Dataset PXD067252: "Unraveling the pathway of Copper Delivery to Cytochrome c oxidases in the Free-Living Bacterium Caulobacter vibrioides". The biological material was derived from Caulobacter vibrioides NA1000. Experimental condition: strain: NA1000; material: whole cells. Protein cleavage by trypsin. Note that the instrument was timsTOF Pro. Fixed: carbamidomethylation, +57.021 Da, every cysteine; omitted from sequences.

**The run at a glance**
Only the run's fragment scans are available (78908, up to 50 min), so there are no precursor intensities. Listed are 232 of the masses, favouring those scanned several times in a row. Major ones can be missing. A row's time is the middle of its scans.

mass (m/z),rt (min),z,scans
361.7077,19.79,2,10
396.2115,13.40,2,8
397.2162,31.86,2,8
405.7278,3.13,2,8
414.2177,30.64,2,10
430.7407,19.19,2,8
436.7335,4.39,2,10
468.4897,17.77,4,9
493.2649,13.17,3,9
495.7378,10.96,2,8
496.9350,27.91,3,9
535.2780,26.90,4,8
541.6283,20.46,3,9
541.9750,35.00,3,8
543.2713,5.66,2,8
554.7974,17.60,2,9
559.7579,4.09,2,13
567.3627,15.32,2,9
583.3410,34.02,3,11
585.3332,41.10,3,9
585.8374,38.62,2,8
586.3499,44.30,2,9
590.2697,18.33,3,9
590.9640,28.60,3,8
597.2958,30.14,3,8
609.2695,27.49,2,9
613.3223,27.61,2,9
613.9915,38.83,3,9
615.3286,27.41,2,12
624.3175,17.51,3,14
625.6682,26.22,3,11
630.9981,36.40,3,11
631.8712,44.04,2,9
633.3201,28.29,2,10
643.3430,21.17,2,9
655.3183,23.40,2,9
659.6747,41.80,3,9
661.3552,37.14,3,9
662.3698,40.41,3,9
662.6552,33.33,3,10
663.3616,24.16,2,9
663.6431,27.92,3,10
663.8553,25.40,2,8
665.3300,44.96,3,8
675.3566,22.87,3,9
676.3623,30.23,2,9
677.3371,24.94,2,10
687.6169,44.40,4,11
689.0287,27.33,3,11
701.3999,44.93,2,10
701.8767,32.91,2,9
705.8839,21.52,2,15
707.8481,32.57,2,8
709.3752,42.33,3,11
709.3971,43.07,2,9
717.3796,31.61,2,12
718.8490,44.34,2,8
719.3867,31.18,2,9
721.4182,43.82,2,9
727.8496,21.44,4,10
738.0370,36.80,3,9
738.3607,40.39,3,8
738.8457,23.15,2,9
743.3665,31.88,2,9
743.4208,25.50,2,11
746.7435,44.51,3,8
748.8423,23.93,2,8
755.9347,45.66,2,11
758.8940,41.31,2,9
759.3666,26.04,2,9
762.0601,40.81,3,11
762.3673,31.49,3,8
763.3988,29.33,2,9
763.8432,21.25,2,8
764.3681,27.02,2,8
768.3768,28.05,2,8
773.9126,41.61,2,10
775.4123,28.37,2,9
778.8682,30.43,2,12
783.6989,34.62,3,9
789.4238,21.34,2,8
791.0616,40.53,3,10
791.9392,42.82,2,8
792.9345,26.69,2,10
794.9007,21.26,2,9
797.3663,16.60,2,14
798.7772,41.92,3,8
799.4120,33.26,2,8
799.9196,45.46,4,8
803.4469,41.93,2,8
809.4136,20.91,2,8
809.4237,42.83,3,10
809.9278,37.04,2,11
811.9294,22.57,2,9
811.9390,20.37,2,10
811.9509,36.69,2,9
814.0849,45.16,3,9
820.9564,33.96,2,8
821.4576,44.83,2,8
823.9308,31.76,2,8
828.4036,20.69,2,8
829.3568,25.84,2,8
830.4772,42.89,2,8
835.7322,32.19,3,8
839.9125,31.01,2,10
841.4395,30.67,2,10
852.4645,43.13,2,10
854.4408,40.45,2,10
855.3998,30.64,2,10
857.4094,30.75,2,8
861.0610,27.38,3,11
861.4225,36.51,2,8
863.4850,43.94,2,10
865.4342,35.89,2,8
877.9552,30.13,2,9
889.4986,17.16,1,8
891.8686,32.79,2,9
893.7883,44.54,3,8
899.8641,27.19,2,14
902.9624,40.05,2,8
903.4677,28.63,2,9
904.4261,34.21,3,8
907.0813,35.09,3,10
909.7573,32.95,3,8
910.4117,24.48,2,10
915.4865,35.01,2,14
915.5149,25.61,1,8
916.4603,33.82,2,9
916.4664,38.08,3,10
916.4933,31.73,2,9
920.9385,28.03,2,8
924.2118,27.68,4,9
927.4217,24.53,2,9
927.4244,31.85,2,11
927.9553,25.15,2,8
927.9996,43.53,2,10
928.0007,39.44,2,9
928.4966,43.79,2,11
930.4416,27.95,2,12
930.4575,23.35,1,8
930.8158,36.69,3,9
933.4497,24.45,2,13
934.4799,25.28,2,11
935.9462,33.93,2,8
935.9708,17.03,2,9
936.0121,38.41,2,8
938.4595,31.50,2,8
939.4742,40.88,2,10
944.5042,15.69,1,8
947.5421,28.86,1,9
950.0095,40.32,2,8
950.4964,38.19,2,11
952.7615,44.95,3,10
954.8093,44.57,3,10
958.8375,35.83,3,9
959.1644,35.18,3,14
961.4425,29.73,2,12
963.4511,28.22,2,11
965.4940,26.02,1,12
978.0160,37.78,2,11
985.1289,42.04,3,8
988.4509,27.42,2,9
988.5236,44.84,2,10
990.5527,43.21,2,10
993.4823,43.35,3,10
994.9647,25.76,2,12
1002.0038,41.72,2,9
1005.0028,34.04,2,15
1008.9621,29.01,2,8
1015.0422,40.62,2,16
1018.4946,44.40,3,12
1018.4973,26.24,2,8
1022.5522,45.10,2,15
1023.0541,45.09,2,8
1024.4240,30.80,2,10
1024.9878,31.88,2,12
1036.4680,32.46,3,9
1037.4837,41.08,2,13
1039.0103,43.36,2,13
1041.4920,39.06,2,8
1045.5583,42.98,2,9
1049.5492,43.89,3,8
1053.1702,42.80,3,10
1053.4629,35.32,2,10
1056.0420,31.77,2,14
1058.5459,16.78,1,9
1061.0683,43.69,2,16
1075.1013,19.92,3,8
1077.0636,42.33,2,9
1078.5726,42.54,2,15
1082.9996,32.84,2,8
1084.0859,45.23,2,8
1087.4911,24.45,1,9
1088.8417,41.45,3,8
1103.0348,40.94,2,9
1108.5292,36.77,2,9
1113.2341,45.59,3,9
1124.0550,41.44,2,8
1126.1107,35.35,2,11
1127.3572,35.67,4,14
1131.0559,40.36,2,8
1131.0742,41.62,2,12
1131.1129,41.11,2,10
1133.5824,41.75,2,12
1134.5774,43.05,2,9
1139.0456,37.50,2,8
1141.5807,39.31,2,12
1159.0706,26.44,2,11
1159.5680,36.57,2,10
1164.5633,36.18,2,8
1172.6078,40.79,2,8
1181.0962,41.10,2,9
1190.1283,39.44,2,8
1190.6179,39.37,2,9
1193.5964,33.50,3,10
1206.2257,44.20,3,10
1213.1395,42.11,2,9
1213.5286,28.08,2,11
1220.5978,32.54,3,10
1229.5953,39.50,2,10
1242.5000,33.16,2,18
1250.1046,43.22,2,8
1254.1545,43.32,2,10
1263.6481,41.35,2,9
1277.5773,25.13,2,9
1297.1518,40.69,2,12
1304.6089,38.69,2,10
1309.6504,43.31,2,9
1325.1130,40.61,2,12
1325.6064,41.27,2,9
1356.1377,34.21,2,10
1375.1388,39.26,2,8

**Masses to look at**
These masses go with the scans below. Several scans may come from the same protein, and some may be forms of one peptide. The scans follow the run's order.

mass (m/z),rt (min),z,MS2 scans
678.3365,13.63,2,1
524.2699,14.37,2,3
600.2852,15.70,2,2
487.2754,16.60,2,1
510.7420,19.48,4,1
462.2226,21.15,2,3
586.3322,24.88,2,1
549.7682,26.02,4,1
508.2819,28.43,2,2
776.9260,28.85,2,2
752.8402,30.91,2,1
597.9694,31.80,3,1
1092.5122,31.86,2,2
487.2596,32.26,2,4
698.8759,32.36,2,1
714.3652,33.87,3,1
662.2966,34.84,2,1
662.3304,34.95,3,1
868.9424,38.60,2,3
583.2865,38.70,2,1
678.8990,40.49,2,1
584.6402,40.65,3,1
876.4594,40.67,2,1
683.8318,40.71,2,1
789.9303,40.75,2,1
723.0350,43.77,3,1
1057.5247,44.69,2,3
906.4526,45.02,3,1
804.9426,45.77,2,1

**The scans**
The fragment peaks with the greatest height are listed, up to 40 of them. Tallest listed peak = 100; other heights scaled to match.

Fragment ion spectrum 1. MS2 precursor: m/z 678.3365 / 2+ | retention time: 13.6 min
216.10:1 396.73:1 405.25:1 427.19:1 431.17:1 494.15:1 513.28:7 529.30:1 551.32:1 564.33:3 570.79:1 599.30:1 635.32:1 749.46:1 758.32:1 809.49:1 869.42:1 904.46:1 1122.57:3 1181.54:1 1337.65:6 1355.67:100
Peaks accounted for: 809.49: y6, 405.25: y6++, 513.28: y8++, 570.79: y9++, 216.10: b2, 1181.54: b10, 564.33: y4-NH3, 396.73: y6-NH3++, 1122.57: y9-H2O, 1355.67: p
Peptide: SQDSEEVIHRR (prob. 0.90)

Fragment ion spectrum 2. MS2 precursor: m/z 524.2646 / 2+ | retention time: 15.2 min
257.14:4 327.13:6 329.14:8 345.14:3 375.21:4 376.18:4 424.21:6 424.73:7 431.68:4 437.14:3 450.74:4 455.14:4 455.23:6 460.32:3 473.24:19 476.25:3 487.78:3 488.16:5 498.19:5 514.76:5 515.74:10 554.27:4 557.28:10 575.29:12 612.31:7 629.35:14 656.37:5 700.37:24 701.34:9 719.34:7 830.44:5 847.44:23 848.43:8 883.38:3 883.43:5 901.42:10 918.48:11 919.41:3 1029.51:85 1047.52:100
Peaks accounted for: 376.18: y4, 473.24: y5, 700.37: y7, 847.44: y8, 918.48: y9, 575.29: b5, 901.42: b9, 455.23: y5-H2O, 612.31: y6-NH3, 450.74: y9-H2O++, 557.28: b5-H2O, 1047.52: p, 327.13: internal PGGD, 375.21: internal FAR
Peptide: EAFARPGGDK (prob. 0.99)

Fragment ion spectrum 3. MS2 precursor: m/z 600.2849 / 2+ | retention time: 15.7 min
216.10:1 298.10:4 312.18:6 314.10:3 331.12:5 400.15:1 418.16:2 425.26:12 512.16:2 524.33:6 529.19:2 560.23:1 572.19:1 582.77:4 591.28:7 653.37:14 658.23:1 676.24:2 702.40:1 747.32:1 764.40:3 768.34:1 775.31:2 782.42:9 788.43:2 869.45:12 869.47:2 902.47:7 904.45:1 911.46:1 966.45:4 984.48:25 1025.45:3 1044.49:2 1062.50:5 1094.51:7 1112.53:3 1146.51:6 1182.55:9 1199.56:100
Relative to scan 1, this peptide measures about 156.10 Da lighter. Shared peaks include that scan's b2. Moved by the same mass: scan 1's b10 to 1025.45 (b9 here), y6 to 653.37 (y5 here).
Peaks accounted for: 312.18: y2, 425.26: y3, 524.33: y4, 653.37: y5, 782.42: y6, 869.45: y7, 984.48: y8, 1112.53: y9, 216.10: b2, 331.12: b3, 418.16: b4, 676.24: b6, 775.31: b7, 1025.45: b9, 764.40: y6-H2O, 314.10: b3-NH3, 400.15: b4-H2O, 529.19: b5-H2O, 658.23: b6-H2O, 747.32: a7, 591.28: p-H2O++, 1199.56: p
Peptide: SQDSEEVIHR (prob. 0.99)

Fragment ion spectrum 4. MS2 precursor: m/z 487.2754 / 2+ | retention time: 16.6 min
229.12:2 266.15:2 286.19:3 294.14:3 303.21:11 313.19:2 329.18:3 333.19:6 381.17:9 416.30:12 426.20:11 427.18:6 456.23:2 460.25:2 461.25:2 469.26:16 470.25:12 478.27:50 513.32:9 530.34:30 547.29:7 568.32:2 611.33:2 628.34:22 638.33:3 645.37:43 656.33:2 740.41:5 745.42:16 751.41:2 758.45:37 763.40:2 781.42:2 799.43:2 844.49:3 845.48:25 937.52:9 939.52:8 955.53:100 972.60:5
Peaks accounted for: 303.21: y2, 416.30: y3, 530.34: y4, 645.37: y5, 758.45: y6, 845.48: y7, 329.18: b3, 799.43: b7, 286.19: y2-NH3, 513.32: y4-NH3, 628.34: y5-NH3, 426.20: b4-H2O, 427.18: b4-NH3, 781.42: b7-H2O, 478.27: p-H2O++
Peptide: QSLDNLKR (prob. 0.99)

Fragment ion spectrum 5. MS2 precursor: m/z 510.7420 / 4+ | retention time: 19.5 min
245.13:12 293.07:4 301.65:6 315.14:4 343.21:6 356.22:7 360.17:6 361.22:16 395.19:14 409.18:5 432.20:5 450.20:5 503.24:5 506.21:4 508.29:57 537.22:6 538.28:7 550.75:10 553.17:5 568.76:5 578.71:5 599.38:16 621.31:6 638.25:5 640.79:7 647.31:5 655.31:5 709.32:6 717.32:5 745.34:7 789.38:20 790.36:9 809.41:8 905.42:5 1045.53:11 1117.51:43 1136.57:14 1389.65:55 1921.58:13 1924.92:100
Peaks accounted for: 361.22: y3, 508.29: y4, 1136.57: y9, 1924.92: y16, 789.38: b7, 395.19: b7++, 1117.51: b10, 245.13: y2-NH3, 343.21: y3-H2O, 905.42: y7-H2O, 550.75: b10-NH3++
Peptide: DPRPGEHDGRDYHFVSR (prob. 0.90)

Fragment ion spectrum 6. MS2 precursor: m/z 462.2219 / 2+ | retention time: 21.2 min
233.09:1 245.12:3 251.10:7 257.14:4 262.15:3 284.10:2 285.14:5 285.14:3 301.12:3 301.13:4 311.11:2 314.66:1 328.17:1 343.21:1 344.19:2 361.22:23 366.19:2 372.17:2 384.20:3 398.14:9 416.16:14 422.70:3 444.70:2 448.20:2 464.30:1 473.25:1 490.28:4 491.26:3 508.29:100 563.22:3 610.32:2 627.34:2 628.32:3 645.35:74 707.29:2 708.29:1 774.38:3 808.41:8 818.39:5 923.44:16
Relative to scan 5, this peptide measures about 1116.51 Da lighter. Shared peaks include that scan's y3 and y4. Moved by the same mass: that scan's y16 to 808.41 (y6 here).
Peaks accounted for: 262.15: y2, 361.22: y3, 508.29: y4, 645.35: y5, 808.41: y6, 416.16: b3, 563.22: b4, 245.12: y2-NH3, 343.21: y3-H2O, 344.19: y3-NH3, 490.28: y4-H2O, 491.26: y4-NH3, 627.34: y5-H2O, 628.32: y5-NH3, 314.66: y5-NH3++, 398.14: b3-H2O, 251.10: a2, 923.44: p, 257.14: internal HF-CO, 285.14: internal HF, 384.20: internal HFV, 448.20: internal YHF
Peptide: DYHFVSR (prob. 0.99)

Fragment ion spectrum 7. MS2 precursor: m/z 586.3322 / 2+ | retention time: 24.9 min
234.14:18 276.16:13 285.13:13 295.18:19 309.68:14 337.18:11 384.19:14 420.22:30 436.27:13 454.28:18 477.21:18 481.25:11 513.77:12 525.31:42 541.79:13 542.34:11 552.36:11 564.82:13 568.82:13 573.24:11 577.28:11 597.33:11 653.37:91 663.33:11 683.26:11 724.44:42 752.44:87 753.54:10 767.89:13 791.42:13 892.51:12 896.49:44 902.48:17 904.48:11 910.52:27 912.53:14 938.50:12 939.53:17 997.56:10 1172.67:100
Peaks accounted for: 234.14: y2, 420.22: y3, 902.48: y8, 454.28: b4, 525.31: b5, 653.37: b6, 752.44: b7, 997.56: y9-H2O, 436.27: b4-H2O, 724.44: a7, 384.19: internal PSAQ
Peptide: RIPSAQVWSK (prob. 0.99)

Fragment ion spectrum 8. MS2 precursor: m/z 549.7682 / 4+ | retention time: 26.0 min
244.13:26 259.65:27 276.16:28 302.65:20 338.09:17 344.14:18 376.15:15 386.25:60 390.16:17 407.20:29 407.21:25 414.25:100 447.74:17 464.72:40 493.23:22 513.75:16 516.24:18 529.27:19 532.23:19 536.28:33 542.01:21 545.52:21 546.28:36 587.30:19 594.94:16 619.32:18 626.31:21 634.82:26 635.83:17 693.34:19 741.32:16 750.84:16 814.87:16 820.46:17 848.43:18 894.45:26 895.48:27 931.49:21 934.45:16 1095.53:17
Peaks accounted for: 276.16: y2, 536.28: y4, 894.45: y7, 447.74: y7++, 529.27: y8++, 634.82: y10++, 594.94: y14+++, 414.25: b4, 407.20: b7++, 464.72: b8++, 626.31: y10-NH3++, 741.32: y12-NH3++, 814.87: y13-NH3++, 386.25: a4
Peptide: RSGIHFDDPNYTTRPYEK (prob. 0.90)

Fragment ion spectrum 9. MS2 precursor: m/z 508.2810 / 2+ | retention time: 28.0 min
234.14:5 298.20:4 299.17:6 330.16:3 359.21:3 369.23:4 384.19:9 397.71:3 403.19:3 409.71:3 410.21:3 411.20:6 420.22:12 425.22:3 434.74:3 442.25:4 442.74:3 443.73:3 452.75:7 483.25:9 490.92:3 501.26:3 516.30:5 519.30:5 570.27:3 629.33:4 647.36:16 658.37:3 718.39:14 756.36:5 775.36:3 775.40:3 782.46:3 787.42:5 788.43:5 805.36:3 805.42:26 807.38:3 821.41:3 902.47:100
Against scan 7, the neutral mass is about 156.10 Da lighter. The peaks in common include that scan's y2, y3 and y8.
Peaks accounted for: 234.14: y2, 420.22: y3, 519.30: y4, 647.36: y5, 718.39: y6, 805.42: y7, 902.47: y8, 403.19: y3-NH3, 629.33: y5-H2O, 787.42: y7-H2O, 442.74: y8-H2O++, 384.19: internal PSAQ
Peptide: IPSAQVWSK (prob. 0.99)

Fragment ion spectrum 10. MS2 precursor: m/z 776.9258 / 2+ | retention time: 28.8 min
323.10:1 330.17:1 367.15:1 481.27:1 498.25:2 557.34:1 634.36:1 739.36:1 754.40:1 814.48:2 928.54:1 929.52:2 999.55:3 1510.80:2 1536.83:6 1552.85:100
Peaks accounted for: 814.48: y7, 634.36: y11++, 739.36: b6, 1552.85: p
Peptide: REPIQDQDIIVAR (prob. 0.40) or REPLQDQDIIVAR (prob. 0.20)
I/L variants: identical fragment masses.

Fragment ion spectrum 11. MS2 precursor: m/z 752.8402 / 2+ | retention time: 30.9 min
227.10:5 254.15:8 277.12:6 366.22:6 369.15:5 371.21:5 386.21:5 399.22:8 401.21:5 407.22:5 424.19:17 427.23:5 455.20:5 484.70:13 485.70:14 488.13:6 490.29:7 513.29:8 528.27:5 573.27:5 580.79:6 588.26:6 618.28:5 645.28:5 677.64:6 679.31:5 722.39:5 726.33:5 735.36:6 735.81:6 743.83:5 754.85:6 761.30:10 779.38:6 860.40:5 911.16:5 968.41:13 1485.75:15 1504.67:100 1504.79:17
Peaks accounted for: 645.28: y5, 968.41: y8, 484.70: y8++, 679.31: y11++, 277.12: b2, 424.19: b3, 860.40: b7, 743.83: p-H2O++, 1504.67: p
Peptide: FEFLHADMHSDR (prob. 0.90)

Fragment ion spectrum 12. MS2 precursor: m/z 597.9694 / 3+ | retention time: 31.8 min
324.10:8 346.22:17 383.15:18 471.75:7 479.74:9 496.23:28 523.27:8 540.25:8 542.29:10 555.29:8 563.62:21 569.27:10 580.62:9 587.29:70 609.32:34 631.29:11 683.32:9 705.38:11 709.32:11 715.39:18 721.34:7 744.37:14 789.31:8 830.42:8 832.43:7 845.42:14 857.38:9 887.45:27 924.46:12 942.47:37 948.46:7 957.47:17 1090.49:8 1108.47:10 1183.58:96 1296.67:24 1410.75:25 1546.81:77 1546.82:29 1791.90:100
Peaks accounted for: 587.29: y4, 715.39: y5, 830.42: y6, 887.45: y7, 479.74: y8++, 1183.58: y10, 1296.67: y11, 705.38: y12++, 1546.81: y13, 383.15: b3, 496.23: b4, 609.32: b5, 1791.90: p
Peptide: NMHLLPQAGDKPEWR (prob. 0.99)

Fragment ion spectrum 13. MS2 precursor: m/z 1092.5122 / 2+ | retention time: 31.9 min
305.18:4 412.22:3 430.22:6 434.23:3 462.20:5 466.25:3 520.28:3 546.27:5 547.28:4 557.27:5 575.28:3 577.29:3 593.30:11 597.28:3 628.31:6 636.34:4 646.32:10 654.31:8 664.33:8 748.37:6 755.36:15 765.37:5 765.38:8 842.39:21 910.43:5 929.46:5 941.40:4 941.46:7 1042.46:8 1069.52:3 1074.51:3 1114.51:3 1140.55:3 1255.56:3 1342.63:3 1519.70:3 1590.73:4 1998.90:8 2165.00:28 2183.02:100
Peaks accounted for: no assignments
Peptide: no confident match
Seems to contain ions of: ALTGSYATYDAQVSTGYETGK [z=2] - 305.18: y3, 597.28: y5, 654.31: y6, 664.33: b7, 755.36: y7, 765.38: b8, 842.39: y8, 941.46: y9, 1140.55: y11, 1590.73: y15, 1998.90: y19

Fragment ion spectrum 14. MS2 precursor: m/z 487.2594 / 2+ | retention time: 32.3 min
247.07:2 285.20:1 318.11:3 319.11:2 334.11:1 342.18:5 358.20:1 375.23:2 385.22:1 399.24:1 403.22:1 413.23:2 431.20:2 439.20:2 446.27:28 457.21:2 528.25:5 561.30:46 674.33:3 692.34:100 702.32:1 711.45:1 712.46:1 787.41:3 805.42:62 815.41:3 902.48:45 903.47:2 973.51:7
Peaks accounted for: 375.23: y3, 446.27: y4, 561.30: y5, 692.34: y6, 805.42: y7, 403.22: y7++, 902.48: y8, 413.23: b4, 528.25: b5, 674.33: y6-H2O, 787.41: y7-H2O, 973.51: p, 247.07: internal MD, 318.11: internal MDA, 342.18: internal PIM, 431.20: internal IMDA, 457.21: internal PIMD
Peptide: APIMDALSR (prob. 0.99)

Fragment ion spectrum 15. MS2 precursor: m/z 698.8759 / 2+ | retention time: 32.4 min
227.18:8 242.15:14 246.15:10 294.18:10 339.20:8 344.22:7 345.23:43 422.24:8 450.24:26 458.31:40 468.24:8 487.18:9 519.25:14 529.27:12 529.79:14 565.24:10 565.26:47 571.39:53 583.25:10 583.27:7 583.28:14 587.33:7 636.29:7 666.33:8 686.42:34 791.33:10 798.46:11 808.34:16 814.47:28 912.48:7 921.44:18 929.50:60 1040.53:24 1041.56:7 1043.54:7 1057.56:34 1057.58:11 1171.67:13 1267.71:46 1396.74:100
Peaks accounted for: 246.15: y2, 345.23: y3, 458.31: y4, 571.39: y5, 686.42: y6, 814.47: y7, 929.50: y8, 1057.56: y9, 1267.71: y11, 468.24: b4, 583.27: b5, 912.48: y8-NH3, 1040.53: y9-NH3, 450.24: b4-H2O, 565.26: b5-H2O, 808.34: b7-H2O, 921.44: b8-H2O, 1396.74: p, 242.15: internal IQ, 339.20: internal PIQ, 487.18: internal QDQD
Peptide: EPIQDQDIIVAR (prob. 0.65) or EPLQDQDIIVAR (prob. 0.35)
I/L variants: identical fragment masses.

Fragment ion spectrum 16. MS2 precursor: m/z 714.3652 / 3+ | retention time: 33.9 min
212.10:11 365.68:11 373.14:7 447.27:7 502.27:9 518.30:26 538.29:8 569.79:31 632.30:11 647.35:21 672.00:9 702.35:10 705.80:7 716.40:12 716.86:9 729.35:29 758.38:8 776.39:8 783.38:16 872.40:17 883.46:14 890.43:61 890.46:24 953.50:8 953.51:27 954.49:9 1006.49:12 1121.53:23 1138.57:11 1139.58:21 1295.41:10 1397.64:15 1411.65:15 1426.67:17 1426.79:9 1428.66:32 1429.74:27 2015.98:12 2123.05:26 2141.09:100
Peaks accounted for: 447.27: y4, 518.30: y5, 647.35: y6, 776.39: y7, 890.43: y8, 502.27: y9++, 783.38: b7, 953.50: b9, 1138.57: b11, 569.79: b11++, 758.38: y7-H2O, 1121.53: b11-NH3, 2141.09: p, 373.14: internal NEE, 954.49: b9 iso1
Peptide: KPELGEEVANAINEEAGSKR (prob. 0.90)

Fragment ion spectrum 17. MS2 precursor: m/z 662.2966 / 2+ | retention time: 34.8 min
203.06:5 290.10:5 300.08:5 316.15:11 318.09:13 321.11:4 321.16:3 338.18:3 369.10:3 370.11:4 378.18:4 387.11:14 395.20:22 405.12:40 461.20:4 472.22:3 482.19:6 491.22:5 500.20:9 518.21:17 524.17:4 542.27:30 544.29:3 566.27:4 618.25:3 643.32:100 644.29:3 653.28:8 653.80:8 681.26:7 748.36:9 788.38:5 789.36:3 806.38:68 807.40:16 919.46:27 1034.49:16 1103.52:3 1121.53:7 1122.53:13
Peaks accounted for: 338.18: y2, 395.20: y3, 542.27: y4, 643.32: y5, 806.38: y6, 919.46: y7, 1034.49: y8, 1121.53: y9, 290.10: b3, 405.12: b4, 518.21: b5, 681.26: b6, 321.16: y2-NH3, 789.36: y6-NH3, 1103.52: y9-H2O, 387.11: b4-H2O, 500.20: b5-H2O, 653.28: a6, 300.08: internal DSD-H2O, 316.15: internal SDL, 318.09: internal DSD
Peptide: SDSDLYTFGYR (prob. 0.99)

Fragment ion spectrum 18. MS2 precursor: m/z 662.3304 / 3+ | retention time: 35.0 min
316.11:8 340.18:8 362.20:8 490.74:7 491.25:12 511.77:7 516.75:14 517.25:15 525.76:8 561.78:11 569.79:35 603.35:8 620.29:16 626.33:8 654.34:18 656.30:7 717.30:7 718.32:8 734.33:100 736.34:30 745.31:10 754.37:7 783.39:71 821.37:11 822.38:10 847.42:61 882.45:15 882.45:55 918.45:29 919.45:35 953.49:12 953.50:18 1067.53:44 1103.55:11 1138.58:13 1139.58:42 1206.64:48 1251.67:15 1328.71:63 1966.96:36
Relative to scan 16, this peptide measures about 156.10 Da lighter. Shared peaks include that scan's b7, b9, b11 and b11++. Shifted by that mass: that scan's y5 to 362.20 (y4 here), y6 to 491.25 (y5 here), y7 to 620.29 (y6 here), y8 to 734.33 (y7 here).
Peaks accounted for: 362.20: y4, 491.25: y5, 620.29: y6, 734.33: y7, 847.42: y8, 918.45: y9, 516.75: y10++, 1103.55: y11, 654.34: b6, 783.39: b7, 882.45: b8, 953.49: b9, 1067.53: b10, 1138.58: b11, 569.79: b11++, 1251.67: b12, 626.33: b12++, 717.30: y7-NH3, 525.76: b10-NH3++, 316.11: internal GEE, 340.18: internal PEL, 517.25: y10++ iso1
Peptide: KPELGEEVANAINEEAGSK (prob. 0.99)

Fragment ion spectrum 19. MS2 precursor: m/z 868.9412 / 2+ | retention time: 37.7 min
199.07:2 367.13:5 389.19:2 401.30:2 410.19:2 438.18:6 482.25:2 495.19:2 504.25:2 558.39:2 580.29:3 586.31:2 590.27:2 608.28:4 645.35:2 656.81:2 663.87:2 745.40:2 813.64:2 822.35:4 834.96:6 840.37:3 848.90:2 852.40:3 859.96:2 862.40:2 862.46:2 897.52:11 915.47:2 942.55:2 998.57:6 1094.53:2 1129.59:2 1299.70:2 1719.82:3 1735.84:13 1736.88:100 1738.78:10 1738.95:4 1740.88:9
Peaks accounted for: 897.52: y8, 998.57: y9, 1129.59: y10, 1299.70: y12, 367.13: b3, 438.18: b4, 495.19: b5, 608.28: b6, 840.37: b8, 745.40: y14-H2O++, 590.27: b6-H2O, 822.35: b8-H2O, 580.29: a6, 1736.88: p
Peptide: DNHAGLMTPAQIAELR (prob. 0.90)

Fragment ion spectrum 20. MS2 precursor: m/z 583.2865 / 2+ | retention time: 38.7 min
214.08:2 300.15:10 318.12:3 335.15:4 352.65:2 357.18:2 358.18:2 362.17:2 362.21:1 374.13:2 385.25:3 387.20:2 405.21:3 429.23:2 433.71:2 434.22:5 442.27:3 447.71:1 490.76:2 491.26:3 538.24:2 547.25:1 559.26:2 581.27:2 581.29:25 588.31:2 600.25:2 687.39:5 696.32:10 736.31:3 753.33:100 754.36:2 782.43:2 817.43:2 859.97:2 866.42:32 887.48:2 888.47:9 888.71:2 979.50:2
Peaks accounted for: 335.15: y2, 434.22: y3, 581.29: y4, 696.32: y5, 753.33: y6, 866.42: y7, 433.71: y7++, 979.50: y8, 300.15: b3, 318.12: y2-NH3, 736.31: y6-NH3, 362.17: internal DFV
Peptide: ADLIGDFVCR (prob. 0.99)

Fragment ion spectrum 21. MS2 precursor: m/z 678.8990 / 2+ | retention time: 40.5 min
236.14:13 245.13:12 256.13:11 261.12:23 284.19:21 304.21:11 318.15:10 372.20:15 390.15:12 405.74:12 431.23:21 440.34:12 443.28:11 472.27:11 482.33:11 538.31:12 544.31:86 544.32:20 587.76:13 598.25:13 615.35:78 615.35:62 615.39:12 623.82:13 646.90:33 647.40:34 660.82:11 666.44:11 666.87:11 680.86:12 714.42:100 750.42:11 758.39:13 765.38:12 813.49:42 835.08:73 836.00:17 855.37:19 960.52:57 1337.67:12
Peaks accounted for: 544.31: y6, 615.35: y7, 714.42: y8, 960.52: y10, 544.32: b5, 813.49: b8, 646.90: p-CH4SO++, 256.13: internal APS, 647.40: p-CH4SO++ iso1
Peptide: GLLLM(ox)VVAPSGVGK (prob. 0.90)

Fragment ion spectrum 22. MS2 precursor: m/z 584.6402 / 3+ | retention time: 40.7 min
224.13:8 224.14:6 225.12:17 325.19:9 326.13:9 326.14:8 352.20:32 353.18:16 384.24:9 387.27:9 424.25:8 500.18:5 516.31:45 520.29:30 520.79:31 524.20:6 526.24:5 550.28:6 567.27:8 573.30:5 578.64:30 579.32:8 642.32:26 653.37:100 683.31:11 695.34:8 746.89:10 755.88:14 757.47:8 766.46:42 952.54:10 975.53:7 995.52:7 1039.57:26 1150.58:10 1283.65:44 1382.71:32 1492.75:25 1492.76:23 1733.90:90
Peaks accounted for: 387.27: y3, 516.31: y4, 653.37: y5, 766.46: y6, 952.54: y7, 1039.57: y8, 520.29: y8++, 1283.65: y10, 642.32: y10++, 1382.71: y11, 755.88: y12++, 1492.75: y12-H2O, 746.89: y12-H2O++, 224.14: b2-H2O, 225.12: b2-NH3, 352.20: b3-H2O, 353.18: b3-NH3, 567.27: b5-NH3, 695.34: b6-H2O, 578.64: p-H2O+++, 520.79: y8++ iso1
Peptide: QLQVDESWIHEIVR (prob. 0.99)

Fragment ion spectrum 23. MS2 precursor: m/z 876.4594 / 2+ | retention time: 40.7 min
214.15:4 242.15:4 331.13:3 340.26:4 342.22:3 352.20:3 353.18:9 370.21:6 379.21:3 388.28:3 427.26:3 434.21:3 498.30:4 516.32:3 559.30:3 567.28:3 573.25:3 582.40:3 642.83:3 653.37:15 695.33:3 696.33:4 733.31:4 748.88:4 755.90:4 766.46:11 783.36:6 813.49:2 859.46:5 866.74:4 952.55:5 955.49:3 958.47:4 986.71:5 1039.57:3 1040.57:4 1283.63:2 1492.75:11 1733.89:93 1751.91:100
The same neutral mass as scan 22, at another charge and at about the same time. Recurring here: that scan's y4, y5, y6, y7, y8, y10 and y12++.
Peaks accounted for: 516.32: y4, 653.37: y5, 766.46: y6, 952.55: y7, 1039.57: y8, 1283.63: y10, 755.90: y12++, 242.15: b2, 370.21: b3, 498.30: y4-H2O, 1492.75: y12-H2O, 352.20: b3-H2O, 353.18: b3-NH3, 567.28: b5-NH3, 695.33: b6-H2O, 783.36: b7-NH3, 214.15: a2, 1751.91: p, 1040.57: y8 iso1
Peptide: QLQVDESWIHEIVR (prob. 0.99)

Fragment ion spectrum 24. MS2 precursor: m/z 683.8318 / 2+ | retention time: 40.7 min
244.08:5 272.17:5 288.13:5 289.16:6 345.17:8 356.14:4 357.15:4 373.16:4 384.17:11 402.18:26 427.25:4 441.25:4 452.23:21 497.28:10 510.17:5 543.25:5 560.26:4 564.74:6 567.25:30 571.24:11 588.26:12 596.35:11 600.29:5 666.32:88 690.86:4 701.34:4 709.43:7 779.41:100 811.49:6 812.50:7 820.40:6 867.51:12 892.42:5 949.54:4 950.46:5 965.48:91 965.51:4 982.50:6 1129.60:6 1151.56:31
Peaks accounted for: 289.16: y2, 452.23: y3, 567.25: y4, 666.32: y5, 779.41: y6, 965.48: y7, 1151.56: y8, 402.18: b3, 588.26: b4, 701.34: b5, 384.17: b3-H2O, 560.26: a4, 288.13: internal TW, 345.17: internal WW-CO, 373.16: internal WW
Peptide: NTWWIVDYNR (prob. 0.99)

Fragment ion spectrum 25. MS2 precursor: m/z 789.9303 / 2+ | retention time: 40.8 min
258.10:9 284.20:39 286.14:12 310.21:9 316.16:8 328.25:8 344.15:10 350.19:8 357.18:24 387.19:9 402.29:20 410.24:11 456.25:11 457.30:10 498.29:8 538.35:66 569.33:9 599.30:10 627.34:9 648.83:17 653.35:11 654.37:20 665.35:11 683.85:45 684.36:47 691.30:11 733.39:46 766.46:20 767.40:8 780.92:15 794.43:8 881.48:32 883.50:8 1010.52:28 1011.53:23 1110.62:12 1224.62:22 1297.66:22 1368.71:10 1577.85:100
Peaks accounted for: 538.35: y4, 766.46: y6, 881.48: y7, 1010.52: y8, 1224.62: y10, 683.85: y12++, 733.39: y13++, 284.20: b3, 569.33: b6, 780.92: p-H2O++, 344.15: internal DVE, 684.36: y12++ iso1
Peptide: IVAADVEDLDHLLR (prob. 0.99)

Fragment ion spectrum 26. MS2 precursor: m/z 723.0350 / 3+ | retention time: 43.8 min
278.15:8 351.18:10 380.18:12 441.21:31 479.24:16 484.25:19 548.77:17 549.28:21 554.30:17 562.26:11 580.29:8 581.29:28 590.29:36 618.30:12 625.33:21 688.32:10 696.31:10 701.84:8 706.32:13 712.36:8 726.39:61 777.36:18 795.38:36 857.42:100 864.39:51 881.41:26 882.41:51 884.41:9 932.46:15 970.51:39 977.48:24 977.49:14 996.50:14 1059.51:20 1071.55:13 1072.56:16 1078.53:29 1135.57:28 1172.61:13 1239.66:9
Peaks accounted for: 278.15: y2, 441.21: y3, 554.30: y4, 625.33: y5, 726.39: y6, 857.42: y7, 970.51: y8, 1071.55: y9, 1172.61: y10, 977.49: y18++, 351.18: b4, 479.24: b5, 795.38: b9, 882.41: b10, 548.77: b12++, 706.32: b8-H2O, 777.36: b9-H2O, 864.39: b10-H2O, 977.48: b11-H2O, 1078.53: b12-H2O, 590.29: b13-H2O++, 712.36: b15-H2O++, 549.28: b12++ iso1, 1072.56: y9 iso1
Peptide: VGGHQASSASLTTIMTALYMK (prob. 0.99)

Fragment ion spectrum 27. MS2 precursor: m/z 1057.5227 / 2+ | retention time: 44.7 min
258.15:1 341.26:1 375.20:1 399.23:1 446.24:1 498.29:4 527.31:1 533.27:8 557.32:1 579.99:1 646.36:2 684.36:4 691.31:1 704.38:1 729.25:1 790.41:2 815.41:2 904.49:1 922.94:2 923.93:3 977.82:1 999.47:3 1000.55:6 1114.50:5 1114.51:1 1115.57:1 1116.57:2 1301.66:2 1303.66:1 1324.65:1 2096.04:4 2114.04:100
Peaks accounted for: 375.20: y3, 446.24: y4, 533.27: y5, 790.41: y8, 1000.55: y10, 1115.57: y11, 1301.66: y12, 922.94: y17++, 498.29: b5, 684.36: b7, 1114.51: b10, 1324.65: b12, 2114.04: p, 258.15: internal LSG
Peptide: LGVVEGEEWDPLSGLSAAER (prob. 0.98)

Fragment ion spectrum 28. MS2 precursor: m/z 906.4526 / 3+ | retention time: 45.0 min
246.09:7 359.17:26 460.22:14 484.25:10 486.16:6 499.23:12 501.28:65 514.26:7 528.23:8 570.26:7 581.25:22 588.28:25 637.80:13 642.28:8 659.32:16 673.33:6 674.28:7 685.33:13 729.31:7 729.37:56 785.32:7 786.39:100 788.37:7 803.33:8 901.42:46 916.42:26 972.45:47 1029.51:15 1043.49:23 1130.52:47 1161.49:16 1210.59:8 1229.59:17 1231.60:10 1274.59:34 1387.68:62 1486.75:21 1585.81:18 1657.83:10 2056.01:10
Peaks accounted for: no assignments
Peptide: not identified

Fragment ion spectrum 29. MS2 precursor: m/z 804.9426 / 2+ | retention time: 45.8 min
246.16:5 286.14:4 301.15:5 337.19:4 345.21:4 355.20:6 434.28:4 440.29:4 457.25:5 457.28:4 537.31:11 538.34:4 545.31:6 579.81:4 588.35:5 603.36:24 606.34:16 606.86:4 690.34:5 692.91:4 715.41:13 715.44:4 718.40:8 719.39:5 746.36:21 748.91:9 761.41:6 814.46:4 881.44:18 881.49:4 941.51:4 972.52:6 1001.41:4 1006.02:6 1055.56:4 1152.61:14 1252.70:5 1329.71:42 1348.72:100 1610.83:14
Peaks accounted for: 246.16: y2, 603.36: y5, 718.40: y6, 881.44: y7, 1152.61: y10, 1348.72: y12, 457.28: b4, 355.20: internal PVGT
Peptide: LFPVGTLYDPFIAR (prob. 0.90)

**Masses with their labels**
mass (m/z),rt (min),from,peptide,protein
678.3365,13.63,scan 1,SQDSEEVIHRR,gmk
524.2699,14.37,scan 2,EAFARPGGDK,Pyruvate dehydrogenase E1 component (A0A0H3C7Q0)
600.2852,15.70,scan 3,SQDSEEVIHR,gmk
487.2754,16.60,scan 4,QSLDNLKR,Pyruvate dehydrogenase E1 component (A0A0H3C7Q0)
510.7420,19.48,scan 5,DPRPGEHDGRDYHFVSR,gmk
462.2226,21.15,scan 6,DYHFVSR,gmk
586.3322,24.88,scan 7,RIPSAQVWSK,Pyruvate dehydrogenase E1 component (A0A0H3C7Q0)
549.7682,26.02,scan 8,RSGIHFDDPNYTTRPYEK,Probable oxidoreductase (A0A0H3C6R5)
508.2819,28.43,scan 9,IPSAQVWSK,Pyruvate dehydrogenase E1 component (A0A0H3C7Q0)
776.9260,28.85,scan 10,REPIQDQDIIVAR (only a guess),"Methyltransferase (A0A0H3C980), if the peptide is right"
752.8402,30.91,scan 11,FEFLHADMHSDR,Methyltransferase (A0A0H3C980)
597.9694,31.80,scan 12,NMHLLPQAGDKPEWR,Cyclohexanone monooxygenase (A0A0H3C9A6)
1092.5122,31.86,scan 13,unassigned,-
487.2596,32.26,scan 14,APIMDALSR,gmk
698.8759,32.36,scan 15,EPIQDQDIIVAR (I or L uncertain),Methyltransferase (A0A0H3C980)
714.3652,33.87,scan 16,KPELGEEVANAINEEAGSKR,Probable oxidoreductase (A0A0H3C6R5)
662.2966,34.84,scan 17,SDSDLYTFGYR,Cyclohexanone monooxygenase (A0A0H3C9A6)
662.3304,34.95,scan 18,KPELGEEVANAINEEAGSK,Probable oxidoreductase (A0A0H3C6R5)
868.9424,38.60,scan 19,DNHAGLMTPAQIAELR,Pyruvate dehydrogenase E1 component (A0A0H3C7Q0)
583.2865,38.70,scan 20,ADLIGDFVCR,Cyclohexanone monooxygenase (A0A0H3C9A6)
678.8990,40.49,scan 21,GLLLM(ox)VVAPSGVGK,gmk
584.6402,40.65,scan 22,QLQVDESWIHEIVR,Cyclohexanone monooxygenase (A0A0H3C9A6)
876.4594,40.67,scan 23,QLQVDESWIHEIVR,Cyclohexanone monooxygenase (A0A0H3C9A6)
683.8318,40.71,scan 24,NTWWIVDYNR,Pyruvate dehydrogenase E1 component (A0A0H3C7Q0)
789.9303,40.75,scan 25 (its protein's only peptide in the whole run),IVAADVEDLDHLLR,AsnC-family transcriptional regulator (A0A0H3CB46) (rests on one peptide)
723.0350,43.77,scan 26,VGGHQASSASLTTIMTALYMK,Pyruvate dehydrogenase E1 component (A0A0H3C7Q0)
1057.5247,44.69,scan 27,LGVVEGEEWDPLSGLSAAER,Pyruvate dehydrogenase E1 component (A0A0H3C7Q0)
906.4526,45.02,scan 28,unassigned,-
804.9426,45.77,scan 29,LFPVGTLYDPFIAR,Pyruvate dehydrogenase E1 component (A0A0H3C7Q0)

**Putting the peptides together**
- Scans 1, 3, 5, 6, 14 and 21: 6 peptides of Guanylate kinase (gmk, Q9A7N9). These scans cover residues 10-23, 47-63, 91-99 and 144-154 of its 213 residues.
- Scans 2, 4, 7, 9, 19, 24, 26, 27 and 29: 9 peptides of Pyruvate dehydrogenase E1 component (CCNA_01263, A0A0H3C7Q0). These scans cover residues 46-66, 94-101, 187-196, 233-242, 340-355, 358-377, 480-489 and 523-536 of its 784 residues.
- Scans 8, 16 and 18: 3 peptides of Probable oxidoreductase (CCNA_00403, A0A0H3C6R5). These scans cover residues 59-78 and 170-187 of its 323 residues.
- Scans 11 and 15: 2 peptides of Methyltransferase (CCNA_01978, A0A0H3C980). These scans cover residues 131-142 and 269-280 of its 283 residues. Scan 10 may belong here too.
- Scans 12, 17, 20, 22 and 23: 4 peptides of Cyclohexanone monooxygenase (CCNA_01410, A0A0H3C9A6). These scans cover residues 69-79, 239-252, 408-417 and 460-474 of its 499 residues.